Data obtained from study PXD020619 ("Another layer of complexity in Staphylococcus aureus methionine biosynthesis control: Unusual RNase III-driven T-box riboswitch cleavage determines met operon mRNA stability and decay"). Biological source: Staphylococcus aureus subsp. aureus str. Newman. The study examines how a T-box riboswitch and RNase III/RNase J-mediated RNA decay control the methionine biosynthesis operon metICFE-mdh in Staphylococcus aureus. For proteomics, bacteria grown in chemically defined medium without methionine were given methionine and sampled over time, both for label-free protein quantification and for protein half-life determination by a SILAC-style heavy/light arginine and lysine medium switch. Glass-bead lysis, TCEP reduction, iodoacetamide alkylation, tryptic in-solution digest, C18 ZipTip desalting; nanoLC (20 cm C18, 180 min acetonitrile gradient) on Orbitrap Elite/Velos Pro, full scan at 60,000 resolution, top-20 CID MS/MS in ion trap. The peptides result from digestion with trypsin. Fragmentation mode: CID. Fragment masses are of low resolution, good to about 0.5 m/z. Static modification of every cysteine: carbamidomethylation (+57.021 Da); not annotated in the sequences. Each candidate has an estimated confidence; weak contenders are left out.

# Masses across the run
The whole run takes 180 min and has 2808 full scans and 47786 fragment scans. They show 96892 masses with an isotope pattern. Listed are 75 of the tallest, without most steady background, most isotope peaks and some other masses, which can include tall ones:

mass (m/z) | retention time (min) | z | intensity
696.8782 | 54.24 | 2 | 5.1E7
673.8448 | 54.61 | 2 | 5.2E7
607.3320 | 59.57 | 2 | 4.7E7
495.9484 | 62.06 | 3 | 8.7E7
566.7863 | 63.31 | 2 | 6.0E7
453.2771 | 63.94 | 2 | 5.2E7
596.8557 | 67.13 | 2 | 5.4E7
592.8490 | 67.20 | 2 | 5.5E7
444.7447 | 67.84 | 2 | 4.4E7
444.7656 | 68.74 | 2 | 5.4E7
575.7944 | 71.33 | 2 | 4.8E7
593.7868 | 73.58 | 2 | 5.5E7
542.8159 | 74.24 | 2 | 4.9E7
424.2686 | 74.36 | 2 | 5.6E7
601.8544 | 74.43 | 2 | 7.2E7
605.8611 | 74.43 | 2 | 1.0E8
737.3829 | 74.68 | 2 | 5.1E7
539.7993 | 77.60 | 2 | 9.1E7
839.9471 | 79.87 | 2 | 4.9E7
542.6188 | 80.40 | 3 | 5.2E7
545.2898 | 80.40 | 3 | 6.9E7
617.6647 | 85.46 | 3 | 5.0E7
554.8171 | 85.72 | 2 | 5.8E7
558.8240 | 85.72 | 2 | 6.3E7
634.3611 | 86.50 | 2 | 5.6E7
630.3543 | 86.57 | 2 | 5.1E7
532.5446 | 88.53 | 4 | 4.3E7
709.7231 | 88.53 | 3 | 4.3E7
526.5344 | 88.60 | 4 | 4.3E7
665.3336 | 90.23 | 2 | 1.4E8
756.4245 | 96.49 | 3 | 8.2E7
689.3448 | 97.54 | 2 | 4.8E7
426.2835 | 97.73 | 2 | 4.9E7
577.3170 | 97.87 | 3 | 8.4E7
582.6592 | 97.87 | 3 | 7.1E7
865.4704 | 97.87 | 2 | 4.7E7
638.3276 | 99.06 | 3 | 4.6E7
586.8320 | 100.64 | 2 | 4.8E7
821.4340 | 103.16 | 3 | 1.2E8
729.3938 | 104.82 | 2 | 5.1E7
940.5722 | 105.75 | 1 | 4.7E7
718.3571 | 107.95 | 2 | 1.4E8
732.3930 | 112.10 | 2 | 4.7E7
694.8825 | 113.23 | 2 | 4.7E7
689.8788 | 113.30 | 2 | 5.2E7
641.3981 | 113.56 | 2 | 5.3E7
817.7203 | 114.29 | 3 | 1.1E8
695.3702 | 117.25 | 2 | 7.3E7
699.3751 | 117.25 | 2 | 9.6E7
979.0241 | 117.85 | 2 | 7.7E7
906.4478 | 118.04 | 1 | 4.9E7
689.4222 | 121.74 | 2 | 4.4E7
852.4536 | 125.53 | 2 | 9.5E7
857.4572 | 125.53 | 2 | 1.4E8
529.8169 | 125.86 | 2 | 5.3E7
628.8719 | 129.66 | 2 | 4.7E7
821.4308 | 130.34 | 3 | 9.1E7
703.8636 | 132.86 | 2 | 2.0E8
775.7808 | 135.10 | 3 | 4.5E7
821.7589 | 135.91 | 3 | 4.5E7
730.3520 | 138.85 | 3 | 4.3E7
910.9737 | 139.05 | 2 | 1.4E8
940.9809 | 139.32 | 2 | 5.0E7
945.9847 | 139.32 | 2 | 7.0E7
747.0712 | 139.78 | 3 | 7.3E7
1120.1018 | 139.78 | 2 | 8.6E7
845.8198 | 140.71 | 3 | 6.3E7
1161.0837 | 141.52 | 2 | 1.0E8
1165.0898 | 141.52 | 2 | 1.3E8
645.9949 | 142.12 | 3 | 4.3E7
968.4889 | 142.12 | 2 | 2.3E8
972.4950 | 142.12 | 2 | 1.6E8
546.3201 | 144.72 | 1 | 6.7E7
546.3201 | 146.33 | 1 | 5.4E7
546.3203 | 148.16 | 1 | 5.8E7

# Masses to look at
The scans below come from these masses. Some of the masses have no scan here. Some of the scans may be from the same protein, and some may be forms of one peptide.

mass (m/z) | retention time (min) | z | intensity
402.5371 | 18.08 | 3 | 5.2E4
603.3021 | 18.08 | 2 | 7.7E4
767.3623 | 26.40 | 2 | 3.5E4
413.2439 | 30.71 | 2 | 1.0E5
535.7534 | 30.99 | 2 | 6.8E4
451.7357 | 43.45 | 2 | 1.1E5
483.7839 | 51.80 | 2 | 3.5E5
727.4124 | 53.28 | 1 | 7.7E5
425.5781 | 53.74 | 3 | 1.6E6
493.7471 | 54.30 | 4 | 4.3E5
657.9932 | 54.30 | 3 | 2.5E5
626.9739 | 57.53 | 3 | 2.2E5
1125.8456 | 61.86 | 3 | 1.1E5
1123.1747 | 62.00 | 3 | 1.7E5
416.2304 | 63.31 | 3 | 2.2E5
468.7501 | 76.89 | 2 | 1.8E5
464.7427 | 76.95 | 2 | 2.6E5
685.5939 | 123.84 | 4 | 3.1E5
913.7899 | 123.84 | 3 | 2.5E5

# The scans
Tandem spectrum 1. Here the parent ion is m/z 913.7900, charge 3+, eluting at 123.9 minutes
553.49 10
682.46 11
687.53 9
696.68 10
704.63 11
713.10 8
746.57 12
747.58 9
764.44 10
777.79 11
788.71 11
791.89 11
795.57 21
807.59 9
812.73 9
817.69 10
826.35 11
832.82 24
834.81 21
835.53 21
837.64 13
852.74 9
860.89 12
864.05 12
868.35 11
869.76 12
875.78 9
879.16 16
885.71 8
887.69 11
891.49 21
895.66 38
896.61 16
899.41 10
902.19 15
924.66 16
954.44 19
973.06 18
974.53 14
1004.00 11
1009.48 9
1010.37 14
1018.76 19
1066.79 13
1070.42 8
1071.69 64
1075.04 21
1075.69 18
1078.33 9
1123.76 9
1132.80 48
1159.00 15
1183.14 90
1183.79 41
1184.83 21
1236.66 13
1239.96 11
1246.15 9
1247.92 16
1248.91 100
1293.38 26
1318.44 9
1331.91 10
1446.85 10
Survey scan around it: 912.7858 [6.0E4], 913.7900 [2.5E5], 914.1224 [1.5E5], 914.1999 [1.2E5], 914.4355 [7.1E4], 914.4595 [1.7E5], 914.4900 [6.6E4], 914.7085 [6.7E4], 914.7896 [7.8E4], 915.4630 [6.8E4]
Annotated peaks: 553.49 y5, 682.46 y6 +E, 795.57 y7 +I, 924.66 y8 +E, 1071.69 y9 +F, 1331.91 y11 +FL, 1446.85 y12 +D, 860.89 y14²⁺ +HK(+8), 1018.76 y17²⁺ +QST, 1132.80 y19²⁺ +DL, 1183.14 y20²⁺ +T, 1248.91 y21²⁺ +M, 973.06 b16²⁺, 1236.66 b21²⁺, 1293.38 b22²⁺ +I, 891.49 a8
Assignment: NEMTDLQSTHK(+8)DFLFEIEEVGIK(+8)
Conf.: 0.99
Source protein: GTP cyclohydrolase FolE2 (folE2, A6QEL9)

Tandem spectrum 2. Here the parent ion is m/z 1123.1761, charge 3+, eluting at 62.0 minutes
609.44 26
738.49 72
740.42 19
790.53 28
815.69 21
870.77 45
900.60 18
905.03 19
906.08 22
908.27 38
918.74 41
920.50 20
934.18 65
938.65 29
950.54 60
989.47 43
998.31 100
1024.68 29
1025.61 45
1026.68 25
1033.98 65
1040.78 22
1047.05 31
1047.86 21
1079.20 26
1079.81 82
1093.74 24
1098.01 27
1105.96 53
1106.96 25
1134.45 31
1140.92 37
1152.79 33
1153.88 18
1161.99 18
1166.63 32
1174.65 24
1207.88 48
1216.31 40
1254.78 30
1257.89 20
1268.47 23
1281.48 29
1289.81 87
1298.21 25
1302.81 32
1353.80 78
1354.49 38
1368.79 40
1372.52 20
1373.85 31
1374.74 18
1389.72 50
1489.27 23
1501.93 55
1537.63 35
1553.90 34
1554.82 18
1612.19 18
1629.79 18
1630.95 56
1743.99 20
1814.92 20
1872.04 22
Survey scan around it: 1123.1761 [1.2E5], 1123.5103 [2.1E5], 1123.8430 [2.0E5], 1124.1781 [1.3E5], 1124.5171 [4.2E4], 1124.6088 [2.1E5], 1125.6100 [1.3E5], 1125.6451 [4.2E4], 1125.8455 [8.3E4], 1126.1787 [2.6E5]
Annotated peaks: 609.44 y5, 738.49 y6 +E, 938.65 y8 +TV, 1025.61 y9 +S, 1254.78 y11 +ND, 1368.79 y12 +N, 1553.90 y14 +GQ, 934.18 y18²⁺, 998.31 y19²⁺ +Q, 1161.99 y22²⁺ +QQA, 1289.81 y24²⁺ +QQ, 1353.80 y25²⁺ +Q, 790.53 b7, 918.74 b8 +Q, 1174.65 b10 +QQ, 1302.81 b11 +Q, 1373.85 b12 +A, 1501.93 b13 +Q, 815.69 b15²⁺ +GA, 1743.99 b16 +N, 1814.92 b17 +A, 908.27 b17²⁺, 1872.04 b18 +G, 1537.63 b29²⁺, 1024.68 y20-H2O²⁺, 900.60 b8-H2O, 1105.96 b21-H2O²⁺, 1026.68 y9 isotope, 1374.74 b12 isotope, 1554.82 y14 isotope
Assignment: VYEQAAQQQQQAQGANAGQNNDSTVEDAEFK
Conf.: 0.99
Source protein: Chaperone protein DnaK (dnaK, A6QHC3)

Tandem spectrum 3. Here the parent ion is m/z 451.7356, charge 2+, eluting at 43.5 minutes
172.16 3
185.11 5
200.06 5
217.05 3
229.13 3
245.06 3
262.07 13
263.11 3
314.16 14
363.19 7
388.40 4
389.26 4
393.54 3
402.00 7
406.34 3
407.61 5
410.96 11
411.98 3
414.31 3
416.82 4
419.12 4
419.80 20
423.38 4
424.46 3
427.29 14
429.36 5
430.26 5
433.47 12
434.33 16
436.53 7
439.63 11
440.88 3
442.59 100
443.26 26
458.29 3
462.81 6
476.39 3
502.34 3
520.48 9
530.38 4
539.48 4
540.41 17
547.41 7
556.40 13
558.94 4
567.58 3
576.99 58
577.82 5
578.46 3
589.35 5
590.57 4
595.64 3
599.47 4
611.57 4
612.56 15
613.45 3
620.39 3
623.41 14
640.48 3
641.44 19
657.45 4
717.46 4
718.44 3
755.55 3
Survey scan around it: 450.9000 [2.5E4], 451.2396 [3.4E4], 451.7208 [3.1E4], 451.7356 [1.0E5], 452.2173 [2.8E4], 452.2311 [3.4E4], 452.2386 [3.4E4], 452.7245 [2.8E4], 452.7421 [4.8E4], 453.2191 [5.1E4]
Annotated peaks: 185.11 y1 +R(+10), 314.16 y2 +E, 427.29 y3 +I, 540.41 y4 +L, 641.44 y5 +T, 755.55 y6 +N, 262.07 b2 +M(ox)N, 363.19 b3 +T, 476.39 b4 +L, 589.35 b5 +I, 623.41 y5-H2O, 245.06 b2-NH3, 458.29 b4-H2O, 442.59 precursor-H2O²⁺
Assignment: M(ox)NTLIER(+10)
Conf.: 0.99
Source protein: Chaperone protein DnaK (dnaK, A6QHC3)

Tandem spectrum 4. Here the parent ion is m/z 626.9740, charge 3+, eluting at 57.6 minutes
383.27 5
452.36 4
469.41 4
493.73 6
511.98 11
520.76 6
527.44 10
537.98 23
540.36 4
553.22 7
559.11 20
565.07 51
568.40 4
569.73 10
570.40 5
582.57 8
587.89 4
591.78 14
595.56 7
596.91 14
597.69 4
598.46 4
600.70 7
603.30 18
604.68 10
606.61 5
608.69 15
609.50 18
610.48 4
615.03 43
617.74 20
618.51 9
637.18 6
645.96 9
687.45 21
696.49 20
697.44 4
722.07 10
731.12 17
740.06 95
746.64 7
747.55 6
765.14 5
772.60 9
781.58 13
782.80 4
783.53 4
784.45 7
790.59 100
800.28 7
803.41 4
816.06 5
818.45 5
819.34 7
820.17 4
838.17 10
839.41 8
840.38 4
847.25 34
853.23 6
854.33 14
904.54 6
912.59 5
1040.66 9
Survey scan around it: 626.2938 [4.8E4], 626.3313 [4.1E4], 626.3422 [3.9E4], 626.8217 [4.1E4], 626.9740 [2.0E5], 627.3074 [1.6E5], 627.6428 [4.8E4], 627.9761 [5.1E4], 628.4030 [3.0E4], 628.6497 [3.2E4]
Annotated peaks: 687.45 y5, 537.98 y8²⁺ +HHI, 645.96 y10²⁺ +TD, 696.49 y11²⁺ +T, 740.06 y12²⁺ +S, 790.59 y13²⁺ +T, 527.44 y13³⁺, 847.25 y14²⁺ +L, 565.07 y14³⁺, 904.54 y15²⁺ +D, 596.91 b11²⁺, 784.45 b14²⁺ +FEV, 781.58 y13-H2O²⁺, 383.27 b4-H2O
Assignment: ADLTSTTDHHIFEVHR
Conf.: 0.99
Source protein: Capsular polysaccharide synthesis enzyme CapF (capF, A0A0H3KDF0)

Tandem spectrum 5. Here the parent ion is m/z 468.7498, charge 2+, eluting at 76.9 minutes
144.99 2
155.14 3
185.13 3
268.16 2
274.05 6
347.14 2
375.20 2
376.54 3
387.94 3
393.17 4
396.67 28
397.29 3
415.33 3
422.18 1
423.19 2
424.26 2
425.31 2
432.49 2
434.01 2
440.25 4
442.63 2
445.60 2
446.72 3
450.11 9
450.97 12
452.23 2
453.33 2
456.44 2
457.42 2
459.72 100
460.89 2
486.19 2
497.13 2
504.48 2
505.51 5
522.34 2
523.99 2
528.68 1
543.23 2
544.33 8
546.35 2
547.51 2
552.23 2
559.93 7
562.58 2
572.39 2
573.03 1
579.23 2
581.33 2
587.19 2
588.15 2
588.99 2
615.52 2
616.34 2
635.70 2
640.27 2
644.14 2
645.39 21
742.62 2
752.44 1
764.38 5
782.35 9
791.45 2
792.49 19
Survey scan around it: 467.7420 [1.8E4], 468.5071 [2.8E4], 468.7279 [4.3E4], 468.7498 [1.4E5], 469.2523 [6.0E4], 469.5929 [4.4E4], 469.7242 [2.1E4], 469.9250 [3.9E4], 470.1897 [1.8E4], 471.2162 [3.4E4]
Annotated peaks: 155.14 y1 +K(+8), 415.33 y3 +FI, 544.33 y4 +E, 645.39 y5 +T, 792.49 y6 +F, 396.67 y6²⁺, 440.25 y7²⁺ +S, 393.17 b4, 782.35 b7 +EFI, 397.29 y3-H2O, 274.05 b3-H2O, 375.20 b4-H2O, 764.38 b7-H2O, 459.72 precursor-H2O²⁺
Assignment: GSFTEFIK(+8)
Conf.: 0.99
Source protein: Capsular polysaccharide synthesis enzyme CapF (capF, A0A0H3KDF0)

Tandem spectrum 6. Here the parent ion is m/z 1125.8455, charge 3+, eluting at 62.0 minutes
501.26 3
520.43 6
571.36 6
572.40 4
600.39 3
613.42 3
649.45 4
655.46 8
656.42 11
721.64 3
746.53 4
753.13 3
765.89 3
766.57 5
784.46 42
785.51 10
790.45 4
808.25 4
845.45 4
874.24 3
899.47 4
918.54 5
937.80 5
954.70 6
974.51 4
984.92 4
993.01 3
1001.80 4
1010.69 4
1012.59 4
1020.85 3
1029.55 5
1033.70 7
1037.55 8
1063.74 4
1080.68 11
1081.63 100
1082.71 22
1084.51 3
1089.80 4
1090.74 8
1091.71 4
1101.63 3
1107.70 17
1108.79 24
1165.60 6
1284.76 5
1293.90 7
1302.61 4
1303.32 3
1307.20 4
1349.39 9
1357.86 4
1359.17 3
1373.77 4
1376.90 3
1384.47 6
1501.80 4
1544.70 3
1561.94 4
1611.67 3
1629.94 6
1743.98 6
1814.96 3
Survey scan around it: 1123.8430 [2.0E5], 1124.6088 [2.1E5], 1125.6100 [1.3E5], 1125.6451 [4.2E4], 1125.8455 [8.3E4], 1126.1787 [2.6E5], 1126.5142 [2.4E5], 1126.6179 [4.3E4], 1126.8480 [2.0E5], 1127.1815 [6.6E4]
Relative to scan 2, this peptide measures about 8.01 Da heavier. Shared peaks include that scan's b7, b8, b11, b12, b13, b16 and b17. Moved by the same mass, divided by the ion's charge: scan 2's y6 to 746.53, y9 to 1033.70, y12 to 1376.90, y14 to 1561.94, y22²⁺ to 1165.60.
Annotated peaks: 746.53 y6, 1033.70 y9 +STV, 1376.90 y12 +NND, 753.13 y13²⁺ +Q, 1561.94 y14 +G, 874.24 y16²⁺ +NA, 1037.55 y20²⁺, 1101.63 y21²⁺ +Q, 1165.60 y22²⁺ +Q, 1293.90 y24²⁺ +QQ, 1357.86 y25²⁺ +Q, 520.43 b4, 790.45 b7 +AAQ, 918.54 b8 +Q, 1302.61 b11 +QQQ, 1373.77 b12 +A, 1501.80 b13 +Q, 1629.94 b15 +GA, 1743.98 b16 +N, 1814.96 b17 +A, 600.39 y5-NH3
Assignment: VYEQAAQQQQQAQGANAGQNNDSTVEDAEFK(+8)
Conf.: 0.99
Source protein: Chaperone protein DnaK (dnaK, A6QHC3)

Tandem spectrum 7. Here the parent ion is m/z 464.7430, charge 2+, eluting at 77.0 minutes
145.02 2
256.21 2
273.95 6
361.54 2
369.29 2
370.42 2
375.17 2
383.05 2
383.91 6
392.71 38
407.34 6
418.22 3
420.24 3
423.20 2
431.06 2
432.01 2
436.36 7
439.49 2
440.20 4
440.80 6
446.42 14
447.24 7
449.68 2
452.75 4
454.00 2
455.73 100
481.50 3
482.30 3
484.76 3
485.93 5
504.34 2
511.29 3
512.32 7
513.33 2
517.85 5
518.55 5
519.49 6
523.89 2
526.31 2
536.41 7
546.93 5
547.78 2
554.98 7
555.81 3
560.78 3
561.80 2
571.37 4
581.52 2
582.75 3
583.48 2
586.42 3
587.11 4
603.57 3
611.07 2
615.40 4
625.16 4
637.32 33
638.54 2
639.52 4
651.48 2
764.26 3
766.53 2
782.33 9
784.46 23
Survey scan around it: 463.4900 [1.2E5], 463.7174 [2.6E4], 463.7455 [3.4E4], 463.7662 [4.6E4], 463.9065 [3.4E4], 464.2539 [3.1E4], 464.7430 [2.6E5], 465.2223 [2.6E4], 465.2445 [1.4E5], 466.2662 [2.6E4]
Compared with scan 5, the neutral mass is about 8.01 Da lighter. The peaks in common include scan 5's b7. Shifted by that mass, divided by the ion's charge: scan 5's y3 to 407.34, y4 to 536.41, y5 to 637.32, y6 to 784.46, y6²⁺ to 392.71.
Annotated peaks: 407.34 y3 +FIK, 536.41 y4 +E, 637.32 y5 +T, 784.46 y6 +F, 392.71 y6²⁺, 782.33 b7, 375.17 b4-H2O, 764.26 b7-H2O, 455.73 precursor-H2O²⁺
Assignment: GSFTEFIK
Conf.: 0.99
Source protein: Capsular polysaccharide synthesis enzyme CapF (capF, A0A0H3KDF0)

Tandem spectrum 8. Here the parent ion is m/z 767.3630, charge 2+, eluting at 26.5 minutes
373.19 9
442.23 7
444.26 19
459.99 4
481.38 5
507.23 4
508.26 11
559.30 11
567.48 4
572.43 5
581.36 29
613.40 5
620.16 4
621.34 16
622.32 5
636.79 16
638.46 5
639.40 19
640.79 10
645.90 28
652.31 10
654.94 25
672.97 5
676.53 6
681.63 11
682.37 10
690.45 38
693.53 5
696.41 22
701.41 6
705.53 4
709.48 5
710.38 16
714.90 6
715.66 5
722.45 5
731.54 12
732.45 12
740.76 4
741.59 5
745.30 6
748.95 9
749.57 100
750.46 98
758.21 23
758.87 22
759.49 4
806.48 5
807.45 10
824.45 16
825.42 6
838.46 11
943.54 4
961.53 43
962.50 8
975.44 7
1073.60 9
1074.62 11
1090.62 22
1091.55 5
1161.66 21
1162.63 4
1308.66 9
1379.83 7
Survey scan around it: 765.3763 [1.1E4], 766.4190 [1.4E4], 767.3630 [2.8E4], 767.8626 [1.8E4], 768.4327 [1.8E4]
Annotated peaks: 444.26 y4, 559.30 y5 +D, 696.41 y6 +H, 824.45 y7 +Q, 961.53 y8 +H, 481.38 y8²⁺, 1074.62 y9 +I, 1161.66 y10 +S, 373.19 b3 +NEE, 710.38 b6 +SIH, 838.46 b7 +Q, 975.44 b8 +H, 1090.62 b9 +D, 1308.66 b11 +AF, 654.94 b11²⁺, 690.45 b12²⁺ +A, 806.48 y7-H2O, 807.45 y7-NH3, 943.54 y8-H2O, 701.41 y12-H2O²⁺, 442.23 b4-H2O, 682.37 a6, 581.36 y10²⁺ or b10²⁺, 825.42 y7 isotope, 962.50 y8 isotope, 1091.55 b9 isotope, 1162.63 y10 isotope
Assignment: NEESIHQHDAFAK(+8)
Conf.: 0.99
Source protein: GTP cyclohydrolase FolE2 (folE2, A6QEL9)

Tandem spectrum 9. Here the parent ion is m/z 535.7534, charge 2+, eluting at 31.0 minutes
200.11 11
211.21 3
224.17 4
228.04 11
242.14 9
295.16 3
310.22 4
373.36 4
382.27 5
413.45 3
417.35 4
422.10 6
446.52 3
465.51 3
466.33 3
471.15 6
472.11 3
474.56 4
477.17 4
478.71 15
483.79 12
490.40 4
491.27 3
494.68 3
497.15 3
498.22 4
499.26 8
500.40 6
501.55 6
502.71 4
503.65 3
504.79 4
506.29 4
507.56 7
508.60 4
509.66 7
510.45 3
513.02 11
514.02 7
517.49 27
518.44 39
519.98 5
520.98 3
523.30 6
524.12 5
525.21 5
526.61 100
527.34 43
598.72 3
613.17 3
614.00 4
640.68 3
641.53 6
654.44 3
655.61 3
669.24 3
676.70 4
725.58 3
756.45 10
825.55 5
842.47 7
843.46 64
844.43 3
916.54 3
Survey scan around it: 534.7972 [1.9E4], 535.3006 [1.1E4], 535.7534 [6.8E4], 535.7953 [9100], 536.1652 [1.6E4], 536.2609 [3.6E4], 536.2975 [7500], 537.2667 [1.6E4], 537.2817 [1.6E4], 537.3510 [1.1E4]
Annotated peaks: 417.35 y3 +FDK(+8), 641.53 y5 +SH, 756.45 y6 +D, 843.46 y7 +S, 478.71 y8²⁺ +L, 228.04 b2 +NL, 517.49 b5 +SDS, 654.44 b6 +H, 916.54 b8 +FD, 211.21 b2-NH3, 499.26 b5-H2O, 200.11 a2, 526.61 precursor-H2O²⁺, 844.43 y7 isotope
Assignment: NLSDSHFDK(+8)
Conf.: 0.99
Source protein: Capsular polysaccharide biosynthesis protein CapO (capO, A0A0H3K6C8)

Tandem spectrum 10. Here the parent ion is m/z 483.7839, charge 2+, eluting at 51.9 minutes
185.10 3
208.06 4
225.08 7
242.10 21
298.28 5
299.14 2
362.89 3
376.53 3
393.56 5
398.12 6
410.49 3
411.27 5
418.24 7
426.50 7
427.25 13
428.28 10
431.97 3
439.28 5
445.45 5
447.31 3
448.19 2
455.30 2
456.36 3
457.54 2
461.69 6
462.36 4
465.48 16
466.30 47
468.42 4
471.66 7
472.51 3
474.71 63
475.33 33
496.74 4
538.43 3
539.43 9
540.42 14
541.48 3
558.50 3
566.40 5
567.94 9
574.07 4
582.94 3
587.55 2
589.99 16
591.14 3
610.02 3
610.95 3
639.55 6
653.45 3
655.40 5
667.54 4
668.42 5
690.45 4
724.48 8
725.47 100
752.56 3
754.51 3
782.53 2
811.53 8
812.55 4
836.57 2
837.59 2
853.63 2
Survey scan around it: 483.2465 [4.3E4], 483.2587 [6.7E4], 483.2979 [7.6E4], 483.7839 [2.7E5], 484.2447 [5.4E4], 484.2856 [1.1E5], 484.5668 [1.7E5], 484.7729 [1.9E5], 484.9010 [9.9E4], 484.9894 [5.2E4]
Annotated peaks: 185.10 y1 +R(+10), 298.28 y2 +L, 539.43 y4 +QL, 668.42 y5 +E, 725.47 y6 +G, 427.25 y7²⁺ +Q, 242.10 b2 +LQ, 428.28 b4 +GE, 782.53 b7 +QLL, 225.08 b2-NH3, 754.51 a7, 474.71 precursor-H2O²⁺
Assignment: LQGEQLLR(+10)
Conf.: 0.99
Source protein: Capsular polysaccharide synthesis enzyme CapF (capF, A0A0H3KDF0)

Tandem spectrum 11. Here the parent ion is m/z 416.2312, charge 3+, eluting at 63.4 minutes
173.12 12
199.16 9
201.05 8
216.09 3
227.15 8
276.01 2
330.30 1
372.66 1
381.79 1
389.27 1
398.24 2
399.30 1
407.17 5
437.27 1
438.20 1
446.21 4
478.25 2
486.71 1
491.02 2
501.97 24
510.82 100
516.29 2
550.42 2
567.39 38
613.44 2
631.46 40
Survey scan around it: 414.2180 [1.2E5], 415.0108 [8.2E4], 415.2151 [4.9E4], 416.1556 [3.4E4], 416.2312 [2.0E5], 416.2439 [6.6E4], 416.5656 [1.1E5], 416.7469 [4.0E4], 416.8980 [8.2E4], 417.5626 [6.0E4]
Annotated peaks: 276.01 y4²⁺, 446.21 y7²⁺ +ELV, 510.82 y8²⁺ +E, 567.39 y9²⁺ +L, 227.15 b2 +IL, 501.97 y8-H2O²⁺, 199.16 a2
Assignment: ILEELVHNNR(+10)
Conf.: 0.99
Source protein: Capsular polysaccharide biosynthesis protein CapO (capO, A0A0H3K6C8)

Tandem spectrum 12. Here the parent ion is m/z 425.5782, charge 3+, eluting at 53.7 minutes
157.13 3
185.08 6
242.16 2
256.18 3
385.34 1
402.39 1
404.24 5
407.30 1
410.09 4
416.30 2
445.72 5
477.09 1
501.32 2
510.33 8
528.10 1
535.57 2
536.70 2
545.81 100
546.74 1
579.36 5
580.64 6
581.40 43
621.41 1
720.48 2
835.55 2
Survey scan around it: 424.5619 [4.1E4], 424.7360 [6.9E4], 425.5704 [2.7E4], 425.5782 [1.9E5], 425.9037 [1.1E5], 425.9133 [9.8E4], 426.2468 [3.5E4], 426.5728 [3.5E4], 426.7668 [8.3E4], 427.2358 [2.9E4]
Annotated peaks: no assignments
Assignment: unidentified

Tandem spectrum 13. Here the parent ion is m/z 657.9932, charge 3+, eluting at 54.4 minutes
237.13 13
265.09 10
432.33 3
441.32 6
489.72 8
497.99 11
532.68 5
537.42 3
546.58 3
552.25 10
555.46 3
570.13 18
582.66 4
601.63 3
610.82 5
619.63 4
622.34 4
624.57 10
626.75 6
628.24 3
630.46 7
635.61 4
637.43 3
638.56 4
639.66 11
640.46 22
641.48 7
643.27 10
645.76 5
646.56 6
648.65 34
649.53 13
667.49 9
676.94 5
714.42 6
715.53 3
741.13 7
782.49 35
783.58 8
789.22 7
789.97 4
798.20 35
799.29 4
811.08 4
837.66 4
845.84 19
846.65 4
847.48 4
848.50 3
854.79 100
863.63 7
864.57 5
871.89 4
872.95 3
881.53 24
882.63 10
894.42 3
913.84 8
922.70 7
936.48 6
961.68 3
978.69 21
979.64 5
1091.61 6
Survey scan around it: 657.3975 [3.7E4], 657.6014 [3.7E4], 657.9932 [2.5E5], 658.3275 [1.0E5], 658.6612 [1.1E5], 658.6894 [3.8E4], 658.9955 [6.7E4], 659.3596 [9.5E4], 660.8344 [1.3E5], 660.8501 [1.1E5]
Annotated peaks: 552.25 y4, 667.49 y5 +D, 782.49 y6 +D, 881.53 y7 +V, 497.99 y8²⁺ +I, 555.46 y9²⁺ +D, 619.63 y10²⁺ +Q, 676.94 y11²⁺ +D, 741.13 y12²⁺ +K, 798.20 y13²⁺ +N, 854.79 y14²⁺ +I, 570.13 y14³⁺, 624.57 y15³⁺ +Y, 265.09 b2 +TY, 978.69 b8, 1091.61 b9 +I, 237.13 a2, 783.58 y6 isotope, 882.63 y7 isotope, 979.64 b8 isotope
Assignment: TYINKDQDIVDDYKNK
Conf.: 0.99
Source protein: GTP cyclohydrolase FolE2 (folE2, A6QEL9)

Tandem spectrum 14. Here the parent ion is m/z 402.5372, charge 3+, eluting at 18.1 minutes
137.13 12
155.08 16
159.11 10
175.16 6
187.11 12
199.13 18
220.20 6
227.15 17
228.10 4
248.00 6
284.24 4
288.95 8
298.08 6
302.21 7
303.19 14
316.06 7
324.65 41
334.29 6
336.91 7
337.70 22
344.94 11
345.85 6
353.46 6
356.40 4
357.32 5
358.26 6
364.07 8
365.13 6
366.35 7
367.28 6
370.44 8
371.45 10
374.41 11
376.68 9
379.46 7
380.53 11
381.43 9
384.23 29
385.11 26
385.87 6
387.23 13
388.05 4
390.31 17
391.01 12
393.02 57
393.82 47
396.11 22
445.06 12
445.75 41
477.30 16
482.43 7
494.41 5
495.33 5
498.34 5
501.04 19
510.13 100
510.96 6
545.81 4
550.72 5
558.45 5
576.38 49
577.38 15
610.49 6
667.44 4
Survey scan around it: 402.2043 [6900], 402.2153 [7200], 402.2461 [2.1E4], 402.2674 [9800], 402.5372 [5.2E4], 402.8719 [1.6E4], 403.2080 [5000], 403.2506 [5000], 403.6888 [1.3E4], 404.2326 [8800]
Annotated peaks: 155.08 y1 +K(+8), 477.30 y4 +ADK(+8), 396.11 y7²⁺ +NAE, 445.75 y8²⁺ +V, 510.13 y9²⁺ +E, 545.81 y10²⁺ +A, 187.11 b2 +DA, 316.06 b3 +E, 137.13 y1-H2O, 159.11 a2, 387.23 a4 or y7-H2O²⁺
Assignment: DAEVNAEADK(+8)K(+8)
Conf.: 0.99
Source protein: Chaperone protein DnaK (dnaK, A6QHC3)

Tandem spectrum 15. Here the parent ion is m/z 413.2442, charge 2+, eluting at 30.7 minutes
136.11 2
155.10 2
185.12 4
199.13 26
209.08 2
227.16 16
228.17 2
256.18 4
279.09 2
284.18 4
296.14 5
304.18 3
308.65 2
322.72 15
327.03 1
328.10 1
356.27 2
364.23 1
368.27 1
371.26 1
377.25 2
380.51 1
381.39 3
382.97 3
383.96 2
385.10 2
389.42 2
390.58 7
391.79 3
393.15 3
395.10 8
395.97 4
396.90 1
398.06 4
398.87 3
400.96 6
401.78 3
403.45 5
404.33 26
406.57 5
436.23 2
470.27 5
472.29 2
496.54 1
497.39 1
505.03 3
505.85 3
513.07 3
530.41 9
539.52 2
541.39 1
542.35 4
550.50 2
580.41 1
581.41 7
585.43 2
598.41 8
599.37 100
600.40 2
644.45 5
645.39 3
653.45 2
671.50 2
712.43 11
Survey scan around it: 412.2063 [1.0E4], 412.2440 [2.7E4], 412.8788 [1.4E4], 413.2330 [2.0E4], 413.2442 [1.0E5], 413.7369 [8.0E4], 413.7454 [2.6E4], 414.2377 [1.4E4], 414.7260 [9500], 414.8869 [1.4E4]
Annotated peaks: 284.18 y2 +EK(+8), 470.27 y4 +SV, 599.37 y5 +E, 712.43 y6 +I, 227.16 b2 +II, 356.27 b3 +E, 542.35 b5 +SV, 581.41 y5-H2O, 199.13 a2, 404.33 precursor-H2O²⁺, 600.40 y5 isotope
Assignment: IIESVEK(+8)
Conf.: 0.99
Source protein: GTP cyclohydrolase FolE2 (folE2, A6QEL9)

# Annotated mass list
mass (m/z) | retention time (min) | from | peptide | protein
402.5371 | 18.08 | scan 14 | DAEVNAEADK(+8)K(+8) | dnaK
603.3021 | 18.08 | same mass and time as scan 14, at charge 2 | DAEVNAEADK(+8)K(+8) | dnaK
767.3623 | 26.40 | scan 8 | NEESIHQHDAFAK(+8) | folE2
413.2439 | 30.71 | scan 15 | IIESVEK(+8) | folE2
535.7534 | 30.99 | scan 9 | NLSDSHFDK(+8) | capO
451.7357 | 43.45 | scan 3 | M(ox)NTLIER(+10) | dnaK
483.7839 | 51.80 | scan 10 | LQGEQLLR(+10) | capF
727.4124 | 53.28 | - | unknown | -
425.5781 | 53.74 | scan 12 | unknown | -
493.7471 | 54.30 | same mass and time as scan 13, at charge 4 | TYINKDQDIVDDYKNK | folE2
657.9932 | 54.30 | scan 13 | TYINKDQDIVDDYKNK | folE2
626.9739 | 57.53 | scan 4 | ADLTSTTDHHIFEVHR | capF
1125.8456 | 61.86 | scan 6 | VYEQAAQQQQQAQGANAGQNNDSTVEDAEFK(+8) | dnaK
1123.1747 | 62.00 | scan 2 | VYEQAAQQQQQAQGANAGQNNDSTVEDAEFK | dnaK
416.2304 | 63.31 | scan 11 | ILEELVHNNR(+10) | capO
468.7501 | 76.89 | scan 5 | GSFTEFIK(+8) | capF
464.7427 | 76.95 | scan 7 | GSFTEFIK | capF
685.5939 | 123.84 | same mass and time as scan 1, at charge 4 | NEMTDLQSTHK(+8)DFLFEIEEVGIK(+8) | folE2
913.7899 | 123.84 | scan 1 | NEMTDLQSTHK(+8)DFLFEIEEVGIK(+8) | folE2

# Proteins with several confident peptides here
- Scans 1, 8, 13 and 15: 4 peptides of GTP cyclohydrolase FolE2 (folE2, A6QEL9). These scans cover residues 31-53, 88-94, 198-213 and 275-287 of its 292 residues.
- Scans 2, 3, 6 and 14: 3 peptides of Chaperone protein DnaK (dnaK, A6QHC3). These scans cover residues 378-384, 488-498 and 572-602 of its 610 residues.
- Scans 4, 5, 7 and 10: 3 peptides of Capsular polysaccharide synthesis enzyme CapF (capF, A0A0H3KDF0). These scans cover residues 18-33, 108-115 and 260-267 of its 369 residues.
- Scans 9 and 11: 2 peptides of Capsular polysaccharide biosynthesis protein CapO (capO, A0A0H3K6C8). These scans cover residues 158-167 and 378-386 of its 420 residues.